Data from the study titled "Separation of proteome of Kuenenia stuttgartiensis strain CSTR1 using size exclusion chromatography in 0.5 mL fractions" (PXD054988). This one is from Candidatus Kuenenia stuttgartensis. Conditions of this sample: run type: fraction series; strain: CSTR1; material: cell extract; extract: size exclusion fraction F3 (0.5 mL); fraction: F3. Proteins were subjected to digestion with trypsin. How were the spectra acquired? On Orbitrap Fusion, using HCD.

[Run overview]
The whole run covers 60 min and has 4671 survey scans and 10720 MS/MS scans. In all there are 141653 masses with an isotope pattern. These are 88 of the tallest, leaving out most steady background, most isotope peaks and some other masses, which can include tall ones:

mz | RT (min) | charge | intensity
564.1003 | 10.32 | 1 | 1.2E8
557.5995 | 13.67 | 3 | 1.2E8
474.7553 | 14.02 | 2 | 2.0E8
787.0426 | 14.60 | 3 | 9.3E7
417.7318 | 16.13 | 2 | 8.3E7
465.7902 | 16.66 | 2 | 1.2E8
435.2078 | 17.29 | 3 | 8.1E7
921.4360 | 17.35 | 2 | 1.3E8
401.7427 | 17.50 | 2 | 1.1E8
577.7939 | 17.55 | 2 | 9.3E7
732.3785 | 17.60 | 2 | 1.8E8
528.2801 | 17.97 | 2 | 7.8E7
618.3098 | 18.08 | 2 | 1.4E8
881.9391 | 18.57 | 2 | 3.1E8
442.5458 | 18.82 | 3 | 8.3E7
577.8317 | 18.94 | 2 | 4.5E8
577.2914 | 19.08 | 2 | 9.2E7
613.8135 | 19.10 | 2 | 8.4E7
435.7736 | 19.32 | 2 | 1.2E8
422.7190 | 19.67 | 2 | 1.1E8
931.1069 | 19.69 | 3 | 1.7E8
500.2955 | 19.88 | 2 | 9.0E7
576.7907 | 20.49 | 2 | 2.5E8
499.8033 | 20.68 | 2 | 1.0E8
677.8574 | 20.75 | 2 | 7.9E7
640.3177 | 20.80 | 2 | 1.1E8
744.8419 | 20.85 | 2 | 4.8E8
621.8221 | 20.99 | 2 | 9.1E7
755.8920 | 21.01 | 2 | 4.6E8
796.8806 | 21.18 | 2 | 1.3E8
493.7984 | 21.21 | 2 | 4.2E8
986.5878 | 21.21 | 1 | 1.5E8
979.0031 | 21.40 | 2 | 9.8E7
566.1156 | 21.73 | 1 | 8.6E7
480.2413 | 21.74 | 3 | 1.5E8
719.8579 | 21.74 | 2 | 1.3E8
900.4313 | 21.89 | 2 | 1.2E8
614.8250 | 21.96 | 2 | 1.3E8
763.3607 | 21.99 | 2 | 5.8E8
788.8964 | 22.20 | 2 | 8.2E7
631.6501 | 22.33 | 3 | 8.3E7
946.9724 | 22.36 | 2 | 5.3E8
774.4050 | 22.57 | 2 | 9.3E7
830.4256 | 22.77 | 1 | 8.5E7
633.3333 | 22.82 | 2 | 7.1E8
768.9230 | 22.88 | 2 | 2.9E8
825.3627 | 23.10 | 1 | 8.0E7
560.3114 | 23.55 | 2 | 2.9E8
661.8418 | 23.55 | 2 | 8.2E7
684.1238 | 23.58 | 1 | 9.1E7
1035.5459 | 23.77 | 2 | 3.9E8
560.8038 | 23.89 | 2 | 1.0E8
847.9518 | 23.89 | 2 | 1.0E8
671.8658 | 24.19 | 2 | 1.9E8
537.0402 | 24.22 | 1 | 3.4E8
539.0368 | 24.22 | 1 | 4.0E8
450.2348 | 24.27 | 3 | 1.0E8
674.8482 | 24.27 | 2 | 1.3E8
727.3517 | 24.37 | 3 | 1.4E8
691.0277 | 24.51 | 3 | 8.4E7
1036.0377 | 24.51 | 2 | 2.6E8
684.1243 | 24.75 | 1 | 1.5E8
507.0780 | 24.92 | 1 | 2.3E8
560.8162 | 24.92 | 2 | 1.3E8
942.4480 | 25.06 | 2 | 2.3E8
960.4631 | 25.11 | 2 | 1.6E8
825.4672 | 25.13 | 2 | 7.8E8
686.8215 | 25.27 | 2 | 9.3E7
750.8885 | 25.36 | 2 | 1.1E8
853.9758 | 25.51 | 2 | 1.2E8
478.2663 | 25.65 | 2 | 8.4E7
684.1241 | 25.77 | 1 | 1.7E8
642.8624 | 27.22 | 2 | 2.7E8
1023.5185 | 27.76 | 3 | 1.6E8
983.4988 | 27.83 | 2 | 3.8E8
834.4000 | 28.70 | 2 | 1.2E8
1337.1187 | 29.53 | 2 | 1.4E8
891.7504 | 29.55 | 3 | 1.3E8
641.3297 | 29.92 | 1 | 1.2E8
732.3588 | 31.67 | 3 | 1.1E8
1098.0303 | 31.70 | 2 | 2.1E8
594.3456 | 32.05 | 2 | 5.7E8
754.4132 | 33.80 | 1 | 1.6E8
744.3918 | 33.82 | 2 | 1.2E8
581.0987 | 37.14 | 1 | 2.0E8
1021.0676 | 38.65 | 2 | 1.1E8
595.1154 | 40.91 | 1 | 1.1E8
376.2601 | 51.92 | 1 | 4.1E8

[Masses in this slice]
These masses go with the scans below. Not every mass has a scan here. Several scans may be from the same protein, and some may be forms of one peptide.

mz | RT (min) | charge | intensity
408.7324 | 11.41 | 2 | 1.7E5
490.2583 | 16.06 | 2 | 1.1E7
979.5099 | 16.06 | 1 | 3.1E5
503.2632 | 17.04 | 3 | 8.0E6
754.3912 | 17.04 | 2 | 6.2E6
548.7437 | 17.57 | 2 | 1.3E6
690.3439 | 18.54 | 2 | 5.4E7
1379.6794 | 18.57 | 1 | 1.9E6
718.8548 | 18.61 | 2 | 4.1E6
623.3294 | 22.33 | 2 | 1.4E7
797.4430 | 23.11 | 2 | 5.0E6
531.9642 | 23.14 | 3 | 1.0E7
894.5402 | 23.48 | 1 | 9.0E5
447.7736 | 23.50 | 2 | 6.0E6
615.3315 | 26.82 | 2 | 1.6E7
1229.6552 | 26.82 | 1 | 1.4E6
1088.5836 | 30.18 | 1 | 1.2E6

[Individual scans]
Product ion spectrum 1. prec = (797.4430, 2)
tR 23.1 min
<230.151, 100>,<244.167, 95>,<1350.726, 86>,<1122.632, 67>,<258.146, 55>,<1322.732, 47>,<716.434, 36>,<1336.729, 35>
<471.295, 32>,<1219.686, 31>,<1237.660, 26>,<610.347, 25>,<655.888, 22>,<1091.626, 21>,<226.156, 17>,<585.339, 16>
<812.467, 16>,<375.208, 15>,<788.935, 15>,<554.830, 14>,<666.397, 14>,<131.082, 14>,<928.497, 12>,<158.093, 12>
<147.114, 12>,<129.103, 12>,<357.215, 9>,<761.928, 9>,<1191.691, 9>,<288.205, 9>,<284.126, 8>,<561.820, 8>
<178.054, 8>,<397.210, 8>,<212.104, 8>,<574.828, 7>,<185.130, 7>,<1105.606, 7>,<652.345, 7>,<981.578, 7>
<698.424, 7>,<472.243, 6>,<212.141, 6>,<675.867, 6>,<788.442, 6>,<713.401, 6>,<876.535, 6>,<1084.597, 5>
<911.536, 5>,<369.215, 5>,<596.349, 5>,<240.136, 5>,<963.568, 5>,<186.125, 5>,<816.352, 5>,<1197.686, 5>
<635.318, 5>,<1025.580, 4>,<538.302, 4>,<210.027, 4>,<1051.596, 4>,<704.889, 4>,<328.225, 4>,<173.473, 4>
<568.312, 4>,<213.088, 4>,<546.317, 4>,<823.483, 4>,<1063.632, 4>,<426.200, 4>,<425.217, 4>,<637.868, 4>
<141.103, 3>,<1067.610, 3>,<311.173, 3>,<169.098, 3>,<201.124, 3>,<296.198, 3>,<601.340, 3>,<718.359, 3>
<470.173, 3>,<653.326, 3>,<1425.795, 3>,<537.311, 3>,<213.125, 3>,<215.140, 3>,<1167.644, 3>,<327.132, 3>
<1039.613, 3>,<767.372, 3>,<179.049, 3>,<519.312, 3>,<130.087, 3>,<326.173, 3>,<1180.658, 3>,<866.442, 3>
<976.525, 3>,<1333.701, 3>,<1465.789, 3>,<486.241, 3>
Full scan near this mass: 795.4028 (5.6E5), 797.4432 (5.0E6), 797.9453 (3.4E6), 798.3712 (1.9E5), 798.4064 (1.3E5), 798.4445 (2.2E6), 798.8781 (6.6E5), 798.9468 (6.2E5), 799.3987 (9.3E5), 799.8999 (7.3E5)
Possible identities:
#1 APDIIRPLSQQMPK [near certain]
Explained peaks: 129.103 y1-H2O; 130.087 y1-NH3; 141.103 a2; 147.114 y1; 169.098 b2; 226.156 y2-H2O; 244.167 y2; 284.126 b3; 326.173 int(PDI); 369.215 a4; 375.208 y3; 397.210 b4; 486.241 y4-NH3; 537.311 b10-H2O 2+; 546.317 b10 2+; 601.340 b11-H2O 2+; 610.347 b11 2+; 655.888 y11 2+; 666.397 b6; 675.867 b12 2+; 704.889 y12-NH3 2+; 713.401 y12 2+; 718.359 y6; 761.928 y13 2+; 788.442 parent-H2O 2+; 788.935 parent-NH3 2+; 876.535 b8; 928.497 y8; 963.568 b9; 1063.632 a10; 1084.597 y9; 1091.626 b10; 1180.658 y10-NH3; 1191.691 a11; 1197.686 y10; 1219.686 b11; 1322.732 a12; 1333.701 b12-NH3; 1350.726 b12; 1425.795 y12

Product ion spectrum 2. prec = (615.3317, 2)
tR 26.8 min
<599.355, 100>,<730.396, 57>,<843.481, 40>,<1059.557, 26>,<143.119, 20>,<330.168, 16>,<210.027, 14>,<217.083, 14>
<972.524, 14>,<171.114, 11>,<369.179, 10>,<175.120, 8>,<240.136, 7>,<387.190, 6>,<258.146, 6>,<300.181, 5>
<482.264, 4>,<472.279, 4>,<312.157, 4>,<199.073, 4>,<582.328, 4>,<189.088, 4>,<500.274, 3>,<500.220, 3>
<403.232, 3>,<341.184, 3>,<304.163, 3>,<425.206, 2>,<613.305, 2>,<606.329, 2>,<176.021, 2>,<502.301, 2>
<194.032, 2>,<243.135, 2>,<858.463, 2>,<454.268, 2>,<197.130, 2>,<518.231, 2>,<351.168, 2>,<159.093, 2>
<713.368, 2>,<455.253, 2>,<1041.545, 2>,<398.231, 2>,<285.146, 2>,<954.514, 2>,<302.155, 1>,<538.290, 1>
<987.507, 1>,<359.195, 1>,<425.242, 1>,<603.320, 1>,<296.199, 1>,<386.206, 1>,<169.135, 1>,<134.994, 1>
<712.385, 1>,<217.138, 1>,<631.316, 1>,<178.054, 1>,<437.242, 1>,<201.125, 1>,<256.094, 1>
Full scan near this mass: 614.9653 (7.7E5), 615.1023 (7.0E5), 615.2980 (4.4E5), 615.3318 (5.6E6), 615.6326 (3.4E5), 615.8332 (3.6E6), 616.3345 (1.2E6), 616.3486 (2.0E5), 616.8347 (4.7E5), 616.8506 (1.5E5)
Possible identities:
#1 GLSELMPVVER [near certain]
Explained peaks: 143.119 a2; 169.135 int(PV-CO); 171.114 b2; 175.120 y1; 189.088 int(SE-CO); 197.130 int(PV); 199.073 int(SE-H2O); 201.125 int(LS); 217.083 int(SE); 240.136 b3-H2O; 243.135 int(EL); 258.146 b3; 296.199 int(PVV); 300.181 y5 2+; 304.163 y2; 312.157 int(LSE-H2O); 330.168 int(LSE); 359.195 a4; 369.179 b4-H2O; 386.206 y3-NH3; 387.190 b4; 403.232 y3; 425.242 int(PVVE); 472.279 a5; 482.264 b5-H2O; 500.274 b5; 502.301 y4; 582.328 y5-NH3; 599.355 y5; 603.320 a6; 606.329 parent-H2O 2+; 613.305 b6-H2O; 631.316 b6; 712.385 y6-H2O; 713.368 y6-NH3; 730.396 y6; 843.481 y7; 954.514 y8-H2O; 972.524 y8; 1041.545 y9-H2O; 1059.557 y9

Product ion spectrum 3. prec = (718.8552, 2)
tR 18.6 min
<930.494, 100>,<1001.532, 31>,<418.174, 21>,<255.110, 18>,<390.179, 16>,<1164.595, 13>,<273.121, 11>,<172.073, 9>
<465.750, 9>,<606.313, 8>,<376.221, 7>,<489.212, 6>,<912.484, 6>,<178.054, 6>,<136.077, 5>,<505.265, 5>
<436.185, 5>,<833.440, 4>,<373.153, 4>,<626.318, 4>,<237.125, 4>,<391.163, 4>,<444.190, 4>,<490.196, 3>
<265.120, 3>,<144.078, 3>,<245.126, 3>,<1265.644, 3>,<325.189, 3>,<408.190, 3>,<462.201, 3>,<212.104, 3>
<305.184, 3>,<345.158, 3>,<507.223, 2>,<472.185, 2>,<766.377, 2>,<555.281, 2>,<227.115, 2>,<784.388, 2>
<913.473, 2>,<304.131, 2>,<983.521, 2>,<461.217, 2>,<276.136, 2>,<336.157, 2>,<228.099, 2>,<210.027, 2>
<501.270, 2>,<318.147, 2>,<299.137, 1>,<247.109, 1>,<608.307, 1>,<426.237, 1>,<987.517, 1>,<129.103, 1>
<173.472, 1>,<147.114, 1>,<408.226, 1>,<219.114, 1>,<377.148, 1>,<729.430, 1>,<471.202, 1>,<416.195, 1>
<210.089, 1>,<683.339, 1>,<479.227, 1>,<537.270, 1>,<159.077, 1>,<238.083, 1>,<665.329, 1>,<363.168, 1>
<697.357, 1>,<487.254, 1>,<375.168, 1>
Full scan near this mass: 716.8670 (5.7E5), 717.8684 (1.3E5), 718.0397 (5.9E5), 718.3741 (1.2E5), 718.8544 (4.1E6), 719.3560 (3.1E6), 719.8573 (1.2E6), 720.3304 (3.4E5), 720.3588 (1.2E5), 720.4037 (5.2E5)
Possible identities:
#1 (cam)-GGTYAPNLTEAGTK [toss-up]
Explained peaks: 129.103 y1-H2O; 136.077 immonium Y; 144.078 a2; 147.114 y1; 159.077 int(GT); 172.073 b2; 212.104 int(PN); 237.125 int(TY-CO); 245.126 a3; 247.109 int(TY-H2O); 255.110 b3-H2O; 265.120 int(TY); 273.121 b3; 305.184 y3; 318.147 int(TYA-H2O); 325.189 int(PNL); 336.157 int(TYA); 376.221 y4; 408.190 a4; 418.174 b4-H2O; 426.237 int(PNLT); 436.185 b4; 465.750 y9 2+; 479.227 a5; 487.254 y5-H2O; 489.212 b5-H2O; 501.270 y10 2+; 505.265 y5; 507.223 b5; 555.281 int(PNLTE); 606.313 y6; 626.318 int(PNLTEA); 833.440 y8; 912.484 y9-H2O; 913.473 y9-NH3; 930.494 y9; 983.521 y10-H2O; 1001.532 y10; 1164.595 y11; 1265.644 y12

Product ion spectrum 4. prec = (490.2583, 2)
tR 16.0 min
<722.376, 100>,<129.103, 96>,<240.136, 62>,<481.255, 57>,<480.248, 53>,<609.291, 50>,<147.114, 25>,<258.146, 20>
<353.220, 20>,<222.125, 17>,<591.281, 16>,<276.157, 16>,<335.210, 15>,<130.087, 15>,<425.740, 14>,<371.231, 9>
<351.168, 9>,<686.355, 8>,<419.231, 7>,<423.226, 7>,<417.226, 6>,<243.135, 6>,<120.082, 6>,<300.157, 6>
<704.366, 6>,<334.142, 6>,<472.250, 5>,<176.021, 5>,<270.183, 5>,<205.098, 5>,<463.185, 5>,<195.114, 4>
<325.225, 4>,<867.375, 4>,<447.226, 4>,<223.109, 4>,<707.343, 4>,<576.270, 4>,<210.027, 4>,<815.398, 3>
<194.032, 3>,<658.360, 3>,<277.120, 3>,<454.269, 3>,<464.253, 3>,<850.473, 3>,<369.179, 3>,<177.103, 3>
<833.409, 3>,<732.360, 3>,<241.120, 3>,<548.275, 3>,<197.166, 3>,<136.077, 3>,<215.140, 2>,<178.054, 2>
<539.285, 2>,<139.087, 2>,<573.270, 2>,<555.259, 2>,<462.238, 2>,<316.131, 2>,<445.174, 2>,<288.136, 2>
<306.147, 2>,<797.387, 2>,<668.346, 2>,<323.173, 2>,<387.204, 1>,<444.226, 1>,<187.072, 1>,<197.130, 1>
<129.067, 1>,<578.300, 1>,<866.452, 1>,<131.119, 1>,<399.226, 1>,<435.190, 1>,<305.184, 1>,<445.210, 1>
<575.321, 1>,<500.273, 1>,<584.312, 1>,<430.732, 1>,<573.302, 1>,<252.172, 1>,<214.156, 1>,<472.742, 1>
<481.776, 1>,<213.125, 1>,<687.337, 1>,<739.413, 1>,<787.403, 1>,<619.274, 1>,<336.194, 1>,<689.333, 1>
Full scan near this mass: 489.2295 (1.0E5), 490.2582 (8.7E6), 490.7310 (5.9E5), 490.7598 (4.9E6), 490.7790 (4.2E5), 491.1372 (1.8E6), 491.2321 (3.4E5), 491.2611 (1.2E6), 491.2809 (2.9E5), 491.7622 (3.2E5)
Possible identities:
#1 EKLEGFEK [near certain]
Explained peaks: 120.082 immonium F; 129.103 y1-H2O; 130.087 y1-NH3; 147.114 y1; 177.103 int(GF-CO); 187.072 int(EG); 205.098 int(GF); 215.140 int(LE-CO); 240.136 b2-H2O; 241.120 b2-NH3; 243.135 int(LE); 258.146 b2; 276.157 y2; 277.120 int(FE); 300.157 int(LEG); 316.131 int(EGF-H2O); 334.142 int(EGF); 353.220 b3-H2O; 371.231 b3; 417.226 y7-NH3 2+; 423.226 y3; 425.740 y7 2+; 447.226 int(LEGF); 462.238 y4-H2O; 463.185 int(EGFE); 480.248 y4; 481.255 parent-H2O 2+; 500.273 b4; 539.285 b5-H2O; 591.281 y5-H2O; 609.291 y5; 686.355 b6-H2O; 687.337 b6-NH3; 704.366 b6; 722.376 y6; 815.398 b7-H2O; 833.409 b7; 850.473 y7

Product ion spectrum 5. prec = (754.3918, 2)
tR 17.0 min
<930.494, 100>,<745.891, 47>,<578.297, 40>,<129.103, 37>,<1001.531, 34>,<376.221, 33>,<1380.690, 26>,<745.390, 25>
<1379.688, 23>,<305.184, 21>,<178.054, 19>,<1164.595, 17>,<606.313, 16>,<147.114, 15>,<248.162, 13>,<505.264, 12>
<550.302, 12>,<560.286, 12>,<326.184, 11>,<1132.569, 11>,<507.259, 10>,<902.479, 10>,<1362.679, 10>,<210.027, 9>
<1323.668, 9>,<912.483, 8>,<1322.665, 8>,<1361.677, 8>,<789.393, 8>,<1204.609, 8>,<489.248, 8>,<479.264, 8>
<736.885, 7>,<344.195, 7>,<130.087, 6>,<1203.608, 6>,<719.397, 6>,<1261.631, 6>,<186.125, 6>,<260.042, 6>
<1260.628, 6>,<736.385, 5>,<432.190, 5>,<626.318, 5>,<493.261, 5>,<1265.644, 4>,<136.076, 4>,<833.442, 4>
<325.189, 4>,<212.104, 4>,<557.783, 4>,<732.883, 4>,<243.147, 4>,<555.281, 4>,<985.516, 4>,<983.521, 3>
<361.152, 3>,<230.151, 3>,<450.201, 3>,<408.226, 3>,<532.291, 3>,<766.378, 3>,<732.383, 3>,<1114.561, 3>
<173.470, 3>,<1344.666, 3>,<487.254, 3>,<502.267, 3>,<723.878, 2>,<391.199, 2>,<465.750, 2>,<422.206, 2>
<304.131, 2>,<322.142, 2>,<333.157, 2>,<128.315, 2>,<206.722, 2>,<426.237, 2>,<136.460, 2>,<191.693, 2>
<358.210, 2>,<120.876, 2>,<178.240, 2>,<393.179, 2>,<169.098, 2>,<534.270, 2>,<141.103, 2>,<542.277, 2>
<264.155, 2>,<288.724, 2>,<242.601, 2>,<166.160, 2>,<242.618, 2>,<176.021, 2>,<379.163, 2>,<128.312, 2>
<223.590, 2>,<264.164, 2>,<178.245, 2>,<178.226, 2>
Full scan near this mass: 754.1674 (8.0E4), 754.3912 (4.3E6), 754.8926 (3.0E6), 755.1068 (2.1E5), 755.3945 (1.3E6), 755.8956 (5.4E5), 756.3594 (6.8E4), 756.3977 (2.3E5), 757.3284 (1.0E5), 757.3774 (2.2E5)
Possible identities:
#1 KGGTYAPNLTEAGTK [near certain]
Explained peaks: 129.103 y1-H2O; 130.087 y1-NH3; 136.076 immonium Y; 147.114 y1; 169.098 b2-NH3; 186.125 b2; 212.104 int(PN); 230.151 y2-H2O; 243.147 b3; 248.162 y2; 304.131 int(GTY-H2O); 305.184 y3; 322.142 int(GTY); 325.189 int(PNL); 326.184 b4-H2O; 344.195 b4; 358.210 y4-H2O; 376.221 y4; 379.163 int(GGTY); 393.179 int(GTYA); 426.237 int(PNLT); 465.750 y9 2+; 479.264 a5; 487.254 y5-H2O; 489.248 b5-H2O; 493.261 b10-H2O 2+; 502.267 b10 2+; 505.264 y5; 507.259 b5; 550.302 a6; 555.281 int(PNLTE); 557.783 b11-H2O 2+; 560.286 b6-H2O; 578.297 b6; 606.313 y6; 626.318 int(PNLTEA); 719.397 y7; 745.390 parent-H2O 2+; 789.393 b8; 833.442 y8; 902.479 b9; 912.483 y9-H2O; 930.494 y9; 983.521 y10-H2O; 985.516 b10-H2O; 1001.531 y10; 1114.561 b11-H2O; 1132.569 b11; 1164.595 y11; 1203.608 b12; 1204.609 b12 M+1; 1260.628 b13; 1261.631 b13 M+1; 1265.644 y12; 1322.665 y13; 1323.668 y13 M+1; 1361.677 b14; 1362.679 b14 M+1; 1379.688 y14; 1380.690 y14 M+1

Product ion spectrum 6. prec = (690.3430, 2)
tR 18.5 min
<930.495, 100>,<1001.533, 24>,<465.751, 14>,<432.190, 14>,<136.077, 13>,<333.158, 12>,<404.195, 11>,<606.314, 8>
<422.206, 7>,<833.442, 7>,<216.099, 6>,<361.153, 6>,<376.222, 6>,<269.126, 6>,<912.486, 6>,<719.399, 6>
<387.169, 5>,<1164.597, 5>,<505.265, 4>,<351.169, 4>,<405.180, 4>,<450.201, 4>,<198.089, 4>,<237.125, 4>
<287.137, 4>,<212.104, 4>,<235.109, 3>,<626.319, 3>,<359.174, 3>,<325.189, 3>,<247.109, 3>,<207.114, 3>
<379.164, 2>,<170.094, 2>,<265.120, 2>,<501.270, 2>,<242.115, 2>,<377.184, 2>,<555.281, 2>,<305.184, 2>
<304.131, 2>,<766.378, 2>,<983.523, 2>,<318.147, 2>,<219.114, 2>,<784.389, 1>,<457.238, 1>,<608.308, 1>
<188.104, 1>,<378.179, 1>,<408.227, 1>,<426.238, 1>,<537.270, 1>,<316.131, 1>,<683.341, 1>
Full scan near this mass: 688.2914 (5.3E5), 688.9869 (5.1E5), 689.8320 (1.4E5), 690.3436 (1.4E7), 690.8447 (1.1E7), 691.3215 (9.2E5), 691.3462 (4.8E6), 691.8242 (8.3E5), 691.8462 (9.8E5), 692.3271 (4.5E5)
Relative to scan 5, the neutral mass is about 128.10 Da lighter. The peaks in common include scan 5's y5, y6, y7, y8, y9, y9 2+, y10 and y11. Shifted by that mass: that scan's b4 to 216.099 (b3 here), b5 to 379.164 (b4 here), b6 to 450.201 (b5 here).
Possible identities:
#1 GGTYAPNLTEAGTK [near certain]
Explained peaks: 136.077 immonium Y; 188.104 a3; 198.089 b3-H2O; 207.114 int(YA-CO); 212.104 int(PN); 216.099 b3; 235.109 int(YA); 237.125 int(TY-CO); 247.109 int(TY-H2O); 265.120 int(TY); 305.184 y3; 325.189 int(PNL); 351.169 a4; 361.153 b4-H2O; 376.222 y4; 379.164 b4; 422.206 a5; 426.238 int(PNLT); 432.190 b5-H2O; 450.201 b5; 457.238 y9-NH3 2+; 465.751 y9 2+; 501.270 y10 2+; 505.265 y5; 555.281 int(PNLTE); 606.314 y6; 626.319 int(PNLTEA); 719.399 y7; 833.442 y8; 912.486 y9-H2O; 930.495 y9; 983.523 y10-H2O; 1001.533 y10; 1164.597 y11

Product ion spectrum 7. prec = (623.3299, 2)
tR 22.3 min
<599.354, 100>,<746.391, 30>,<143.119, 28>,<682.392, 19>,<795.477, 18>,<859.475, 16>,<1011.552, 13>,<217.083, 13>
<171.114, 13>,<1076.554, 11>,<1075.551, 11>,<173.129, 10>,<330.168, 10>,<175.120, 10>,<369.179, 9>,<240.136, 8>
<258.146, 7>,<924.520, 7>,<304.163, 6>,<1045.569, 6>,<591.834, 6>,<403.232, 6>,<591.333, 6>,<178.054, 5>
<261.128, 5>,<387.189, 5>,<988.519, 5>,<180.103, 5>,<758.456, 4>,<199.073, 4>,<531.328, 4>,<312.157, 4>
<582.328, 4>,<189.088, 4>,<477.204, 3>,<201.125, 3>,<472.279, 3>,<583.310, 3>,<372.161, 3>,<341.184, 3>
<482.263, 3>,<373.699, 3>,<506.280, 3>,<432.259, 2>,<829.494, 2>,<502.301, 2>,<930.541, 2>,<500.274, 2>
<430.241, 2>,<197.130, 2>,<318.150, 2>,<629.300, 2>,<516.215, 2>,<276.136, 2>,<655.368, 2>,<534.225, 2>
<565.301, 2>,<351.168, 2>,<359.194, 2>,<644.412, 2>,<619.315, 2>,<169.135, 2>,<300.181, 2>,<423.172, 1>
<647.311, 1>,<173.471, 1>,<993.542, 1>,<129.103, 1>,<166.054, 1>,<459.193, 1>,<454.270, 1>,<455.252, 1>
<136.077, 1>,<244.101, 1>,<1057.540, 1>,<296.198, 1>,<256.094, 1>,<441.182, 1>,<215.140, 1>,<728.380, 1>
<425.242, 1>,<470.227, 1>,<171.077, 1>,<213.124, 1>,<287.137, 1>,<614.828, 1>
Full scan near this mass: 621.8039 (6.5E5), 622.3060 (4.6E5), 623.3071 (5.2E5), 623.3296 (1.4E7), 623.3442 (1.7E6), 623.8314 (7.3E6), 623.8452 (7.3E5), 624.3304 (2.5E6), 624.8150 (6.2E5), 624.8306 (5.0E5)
Compared with scan 2, this peptide measures about 16.00 Da heavier. The peaks in common include that scan's b4, b5, y1, y2, y3, y4, y5 and y5 2+. Shifted by that mass: scan 2's b6 to 647.311, y6 to 746.391, y7 to 859.475, y8 to 988.519, y9 to 1075.551.
Possible identities:
#1 GLSELM(ox)PVVER [near certain]
Explained peaks: 143.119 a2; 169.135 int(PV-CO); 171.114 b2; 173.129 int(LS-CO); 175.120 y1; 189.088 int(SE-CO); 197.130 int(PV); 199.073 int(SE-H2O); 201.125 int(LS); 217.083 int(SE); 240.136 b3-H2O; 258.146 b3; 261.128 int(LM(ox)); 287.137 y2-NH3; 296.198 int(PVV); 300.181 y5 2+; 304.163 y2; 312.157 int(LSE-H2O); 330.168 int(LSE); 359.194 a4; 369.179 b4-H2O; 373.699 y6 2+; 387.189 b4; 403.232 y3; 425.242 int(PVVE); 430.241 y7 2+; 472.279 a5; 477.204 int(SELM(ox)); 482.263 b5-H2O; 500.274 b5; 502.301 y4; 582.328 y5-NH3; 583.310 b6-CH4SO; 591.333 parent-CH4SO 2+; 591.834 parent-CH4SO 2+ M+1; 599.354 y5; 619.315 a6; 629.300 b6-H2O; 647.311 b6; 682.392 y6-CH4SO; 728.380 y6-H2O; 746.391 y6; 795.477 y7-CH4SO; 859.475 y7; 924.520 y8-CH4SO; 988.519 y8; 1011.552 y9-CH4SO; 1057.540 y9-H2O; 1075.551 y9; 1076.554 y9 M+1

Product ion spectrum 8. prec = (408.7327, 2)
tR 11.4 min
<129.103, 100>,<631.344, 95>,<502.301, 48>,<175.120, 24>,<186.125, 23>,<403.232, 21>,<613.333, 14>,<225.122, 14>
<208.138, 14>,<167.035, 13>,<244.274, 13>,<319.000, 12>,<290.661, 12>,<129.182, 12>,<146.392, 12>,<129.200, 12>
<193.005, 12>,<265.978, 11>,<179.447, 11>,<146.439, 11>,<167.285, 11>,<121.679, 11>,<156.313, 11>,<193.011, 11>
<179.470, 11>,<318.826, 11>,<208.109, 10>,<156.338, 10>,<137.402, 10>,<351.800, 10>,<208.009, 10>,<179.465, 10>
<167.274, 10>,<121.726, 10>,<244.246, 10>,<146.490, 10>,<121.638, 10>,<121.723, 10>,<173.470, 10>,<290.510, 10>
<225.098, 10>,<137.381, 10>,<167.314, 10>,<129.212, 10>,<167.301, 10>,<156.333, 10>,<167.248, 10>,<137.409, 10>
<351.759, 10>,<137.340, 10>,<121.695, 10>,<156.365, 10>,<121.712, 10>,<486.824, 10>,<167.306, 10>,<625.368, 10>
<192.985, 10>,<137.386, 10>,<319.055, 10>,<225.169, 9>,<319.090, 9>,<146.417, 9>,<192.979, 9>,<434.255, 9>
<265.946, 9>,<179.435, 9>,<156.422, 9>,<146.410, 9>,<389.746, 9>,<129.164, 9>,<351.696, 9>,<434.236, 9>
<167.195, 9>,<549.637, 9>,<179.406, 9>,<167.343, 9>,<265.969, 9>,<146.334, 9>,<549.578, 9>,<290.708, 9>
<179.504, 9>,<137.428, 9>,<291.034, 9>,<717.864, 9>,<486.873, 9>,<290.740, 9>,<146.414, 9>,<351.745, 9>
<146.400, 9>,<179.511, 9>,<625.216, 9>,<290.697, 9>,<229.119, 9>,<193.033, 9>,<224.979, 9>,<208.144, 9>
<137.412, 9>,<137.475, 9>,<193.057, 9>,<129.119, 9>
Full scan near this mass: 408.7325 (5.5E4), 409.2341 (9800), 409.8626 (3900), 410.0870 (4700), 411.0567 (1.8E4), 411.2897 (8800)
Possible identities:
#1 GKEVVER [toss-up]
Explained peaks: 175.120 y1; 186.125 b2; 403.232 y3; 502.301 y4; 613.333 y5-H2O; 631.344 y5

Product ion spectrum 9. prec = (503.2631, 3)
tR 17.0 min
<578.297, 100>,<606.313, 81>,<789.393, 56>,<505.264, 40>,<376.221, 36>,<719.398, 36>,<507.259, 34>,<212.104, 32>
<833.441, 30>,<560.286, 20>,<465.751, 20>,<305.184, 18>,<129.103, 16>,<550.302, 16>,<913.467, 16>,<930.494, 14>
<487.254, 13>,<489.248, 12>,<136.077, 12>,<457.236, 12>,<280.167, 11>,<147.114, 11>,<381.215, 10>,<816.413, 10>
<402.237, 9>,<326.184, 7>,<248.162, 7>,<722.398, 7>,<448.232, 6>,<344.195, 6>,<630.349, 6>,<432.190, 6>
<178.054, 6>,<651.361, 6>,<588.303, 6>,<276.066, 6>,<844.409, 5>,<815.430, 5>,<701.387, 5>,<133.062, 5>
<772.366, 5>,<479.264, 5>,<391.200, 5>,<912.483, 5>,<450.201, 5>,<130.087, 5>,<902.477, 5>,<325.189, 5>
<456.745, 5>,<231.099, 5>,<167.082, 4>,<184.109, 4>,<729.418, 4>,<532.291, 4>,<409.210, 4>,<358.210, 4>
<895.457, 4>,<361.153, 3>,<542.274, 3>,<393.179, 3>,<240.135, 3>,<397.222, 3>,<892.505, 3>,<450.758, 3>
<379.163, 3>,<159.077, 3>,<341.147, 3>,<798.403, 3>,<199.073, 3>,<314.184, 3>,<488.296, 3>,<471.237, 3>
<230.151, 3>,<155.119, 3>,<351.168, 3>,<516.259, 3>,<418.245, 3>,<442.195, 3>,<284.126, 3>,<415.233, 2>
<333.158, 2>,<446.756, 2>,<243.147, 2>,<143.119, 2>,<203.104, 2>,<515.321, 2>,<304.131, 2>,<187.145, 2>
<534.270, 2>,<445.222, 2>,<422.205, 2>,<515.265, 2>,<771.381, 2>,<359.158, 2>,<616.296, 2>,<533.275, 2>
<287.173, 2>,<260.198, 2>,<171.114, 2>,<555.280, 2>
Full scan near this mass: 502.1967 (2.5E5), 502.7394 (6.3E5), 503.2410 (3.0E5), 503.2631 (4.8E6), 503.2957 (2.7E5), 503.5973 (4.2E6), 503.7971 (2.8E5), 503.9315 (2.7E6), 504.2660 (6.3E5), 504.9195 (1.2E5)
Same neutral mass as scan 5, at another charge and at about the same time. The peaks in common include that scan's y3, y4, y5, y6, y7, y8, y9 and y9 2+.
Possible identities:
#1 KGGTYAPNLTEAGTK [near certain]
Explained peaks: 129.103 y1-H2O; 130.087 y1-NH3; 136.077 immonium Y; 147.114 y1; 159.077 int(GT); 184.109 int(PN-CO); 203.104 int(TE-CO); 212.104 int(PN); 230.151 y2-H2O; 231.099 int(TE); 243.147 b3; 248.162 y2; 287.173 y3-H2O; 305.184 y3; 325.189 int(PNL); 326.184 b4-H2O; 344.195 b4; 358.210 y4-H2O; 359.158 int(TEAG); 376.221 y4; 379.163 int(GGTY); 393.179 int(GTYA); 456.745 y9-H2O 2+; 457.236 y9-NH3 2+; 465.751 y9 2+; 479.264 a5; 487.254 y5-H2O; 489.248 b5-H2O; 505.264 y5; 507.259 b5; 550.302 a6; 555.280 int(PNLTE); 560.286 b6-H2O; 578.297 b6; 588.303 y6-H2O; 606.313 y6; 701.387 y7-H2O; 719.398 y7; 771.381 b8-H2O; 772.366 b8-NH3; 789.393 b8; 815.430 y8-H2O; 816.413 y8-NH3; 833.441 y8; 902.477 b9; 912.483 y9-H2O; 913.467 y9-NH3; 930.494 y9
Another precursor seems to contribute: DC(cam)VDIPASK (2+), giving 276.066 b2; 402.237 y4; 515.321 y5; 630.349 y6; 729.418 y7

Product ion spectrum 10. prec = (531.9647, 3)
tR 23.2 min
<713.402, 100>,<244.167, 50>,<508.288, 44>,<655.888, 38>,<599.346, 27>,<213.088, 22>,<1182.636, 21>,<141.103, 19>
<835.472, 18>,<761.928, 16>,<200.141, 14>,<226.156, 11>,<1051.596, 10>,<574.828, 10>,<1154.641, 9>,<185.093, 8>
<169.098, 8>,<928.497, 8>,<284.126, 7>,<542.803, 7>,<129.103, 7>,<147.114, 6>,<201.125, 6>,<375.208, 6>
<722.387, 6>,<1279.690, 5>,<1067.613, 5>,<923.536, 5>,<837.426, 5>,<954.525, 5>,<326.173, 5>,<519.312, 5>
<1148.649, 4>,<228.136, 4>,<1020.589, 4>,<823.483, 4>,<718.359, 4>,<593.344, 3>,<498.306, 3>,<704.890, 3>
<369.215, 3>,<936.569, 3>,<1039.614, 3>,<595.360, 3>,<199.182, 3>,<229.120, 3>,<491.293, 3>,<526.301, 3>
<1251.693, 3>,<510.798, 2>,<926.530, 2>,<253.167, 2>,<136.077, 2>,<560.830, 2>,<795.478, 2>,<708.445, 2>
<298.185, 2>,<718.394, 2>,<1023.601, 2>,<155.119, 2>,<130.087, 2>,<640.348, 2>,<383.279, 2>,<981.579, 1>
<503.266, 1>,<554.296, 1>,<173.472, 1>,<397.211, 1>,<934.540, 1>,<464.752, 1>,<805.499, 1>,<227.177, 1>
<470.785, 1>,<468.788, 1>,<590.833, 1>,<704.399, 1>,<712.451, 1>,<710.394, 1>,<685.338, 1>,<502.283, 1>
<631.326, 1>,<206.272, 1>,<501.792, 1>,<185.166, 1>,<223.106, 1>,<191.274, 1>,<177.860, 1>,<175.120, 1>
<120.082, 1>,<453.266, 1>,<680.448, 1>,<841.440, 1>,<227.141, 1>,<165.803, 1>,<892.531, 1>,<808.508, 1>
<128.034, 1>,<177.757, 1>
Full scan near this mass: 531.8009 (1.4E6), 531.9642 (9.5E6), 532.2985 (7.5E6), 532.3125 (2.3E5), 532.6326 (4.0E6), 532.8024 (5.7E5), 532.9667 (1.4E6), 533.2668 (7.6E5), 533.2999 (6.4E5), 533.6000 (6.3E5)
Same neutral mass as scan 1, at another charge and at about the same time. The peaks in common include scan 1's y1, y2, y3, y6, y8, y11 2+, y12 2+ and y13 2+.
Possible identities:
#1 APDIIRPLSQQMPK [near certain]
Explained peaks: 129.103 y1-H2O; 130.087 y1-NH3; 141.103 a2; 147.114 y1; 169.098 b2; 185.093 int(PD-CO); 199.182 int(II-CO); 201.125 int(LS); 213.088 int(PD); 226.156 y2-H2O; 227.141 y2-NH3; 227.177 int(II); 229.120 int(DI); 244.167 y2; 284.126 b3; 326.173 int(PDI); 369.215 a4; 375.208 y3; 383.279 int(IIR); 397.211 b4; 464.752 y8 2+; 498.306 int(DIIR); 503.266 y4; 508.288 y13 3+; 542.803 y9 2+; 554.296 int(PLSQQ); 590.833 y10-NH3 2+; 595.360 int(PDIIR); 599.346 y10 2+; 631.326 y5; 655.888 y11 2+; 685.338 int(PLSQQM); 704.399 y12-H2O 2+; 704.890 y12-NH3 2+; 713.402 y12 2+; 718.359 y6; 761.928 y13 2+; 928.497 y8

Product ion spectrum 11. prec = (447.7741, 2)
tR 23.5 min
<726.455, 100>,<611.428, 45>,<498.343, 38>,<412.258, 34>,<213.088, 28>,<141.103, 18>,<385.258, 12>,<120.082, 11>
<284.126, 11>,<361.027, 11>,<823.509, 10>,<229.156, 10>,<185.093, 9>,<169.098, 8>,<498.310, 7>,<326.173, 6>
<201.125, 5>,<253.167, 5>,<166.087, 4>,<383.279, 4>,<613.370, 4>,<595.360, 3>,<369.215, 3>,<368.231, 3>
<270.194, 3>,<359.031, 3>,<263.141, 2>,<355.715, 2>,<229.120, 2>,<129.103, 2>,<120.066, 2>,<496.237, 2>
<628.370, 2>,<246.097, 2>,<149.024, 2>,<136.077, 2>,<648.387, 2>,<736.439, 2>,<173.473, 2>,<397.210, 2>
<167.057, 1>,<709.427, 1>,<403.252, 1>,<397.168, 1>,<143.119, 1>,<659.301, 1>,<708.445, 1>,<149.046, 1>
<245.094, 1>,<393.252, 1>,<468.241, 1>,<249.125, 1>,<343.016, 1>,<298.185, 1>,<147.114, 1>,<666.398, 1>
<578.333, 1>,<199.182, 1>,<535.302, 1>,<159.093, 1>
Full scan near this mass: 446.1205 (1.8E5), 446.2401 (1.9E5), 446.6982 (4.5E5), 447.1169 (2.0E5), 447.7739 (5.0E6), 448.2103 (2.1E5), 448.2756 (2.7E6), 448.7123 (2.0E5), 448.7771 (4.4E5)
Against scan 1, this peptide measures about 699.34 Da lighter. The peaks in common include that scan's b2, b3, b4 and b6. Shifted by that mass, divided by the ion's charge: scan 1's y8 to 229.156 (y2 here), y9 to 385.258 (y3 here), y10 to 498.343 (y4 here), y12 to 726.455 (y6 here), y13 2+ to 412.258 (y7 2+ here).
Possible identities:
#1 APDIIRPL [near certain]
Explained peaks: 141.103 a2; 169.098 b2; 185.093 int(PD-CO); 201.125 int(DI-CO); 213.088 int(PD); 229.120 int(DI); 229.156 y2; 270.194 int(IR); 284.126 b3; 326.173 int(PDI); 368.231 y3-NH3; 369.215 a4; 383.279 int(IIR); 385.258 y3; 397.210 b4; 403.252 y7-H2O 2+; 412.258 y7 2+; 498.310 int(DIIR); 498.343 y4; 595.360 int(PDIIR); 611.428 y5; 648.387 b6-H2O; 666.398 b6; 708.445 y6-H2O; 709.427 y6-NH3; 726.455 y6; 823.509 y7

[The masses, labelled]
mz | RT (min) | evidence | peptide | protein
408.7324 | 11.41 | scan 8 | GKEVVER (uncertain) | Putative (Tetraheme) protein (A0A6G7GL72), if the peptide is right
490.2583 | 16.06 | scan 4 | EKLEGFEK | Putative (Tetraheme) protein (A0A6G7GL72)
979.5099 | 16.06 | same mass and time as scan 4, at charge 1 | EKLEGFEK | Putative (Tetraheme) protein (A0A6G7GL72)
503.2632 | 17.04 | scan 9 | KGGTYAPNLTEAGTK | Putative (Tetraheme) protein (A0A6G7GL72)
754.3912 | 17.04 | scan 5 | KGGTYAPNLTEAGTK | Putative (Tetraheme) protein (A0A6G7GL72)
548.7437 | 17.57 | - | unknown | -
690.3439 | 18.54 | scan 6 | GGTYAPNLTEAGTK | Putative (Tetraheme) protein (A0A6G7GL72)
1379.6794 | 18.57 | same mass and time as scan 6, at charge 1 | GGTYAPNLTEAGTK | Putative (Tetraheme) protein (A0A6G7GL72)
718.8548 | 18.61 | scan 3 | (cam)-GGTYAPNLTEAGTK (uncertain) | Putative (Tetraheme) protein (A0A6G7GL72), if the peptide is right
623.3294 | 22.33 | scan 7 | GLSELM(ox)PVVER | Putative (Tetraheme) protein (A0A6G7GL72)
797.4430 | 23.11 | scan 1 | APDIIRPLSQQMPK | Putative (Tetraheme) protein (A0A6G7GL72)
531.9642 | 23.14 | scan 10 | APDIIRPLSQQMPK | Putative (Tetraheme) protein (A0A6G7GL72)
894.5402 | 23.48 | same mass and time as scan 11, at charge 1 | APDIIRPL | Putative (Tetraheme) protein (A0A6G7GL72)
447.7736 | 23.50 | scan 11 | APDIIRPL | Putative (Tetraheme) protein (A0A6G7GL72)
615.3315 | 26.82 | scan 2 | GLSELMPVVER | Putative (Tetraheme) protein (A0A6G7GL72)
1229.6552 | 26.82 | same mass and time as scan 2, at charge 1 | GLSELMPVVER | Putative (Tetraheme) protein (A0A6G7GL72)
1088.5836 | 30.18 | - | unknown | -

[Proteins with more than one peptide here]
- Scans 1, 2, 4, 5, 6, 7, 9, 10 and 11: 6 peptides of Putative (Tetraheme) protein (KsCSTR_07920, A0A6G7GL72, Kuenenia stuttgartiensis). These scans cover residues 301-311, 314-321, 337-351 and 363-376 of its 500 residues. Scans 3 and 8 may belong here too.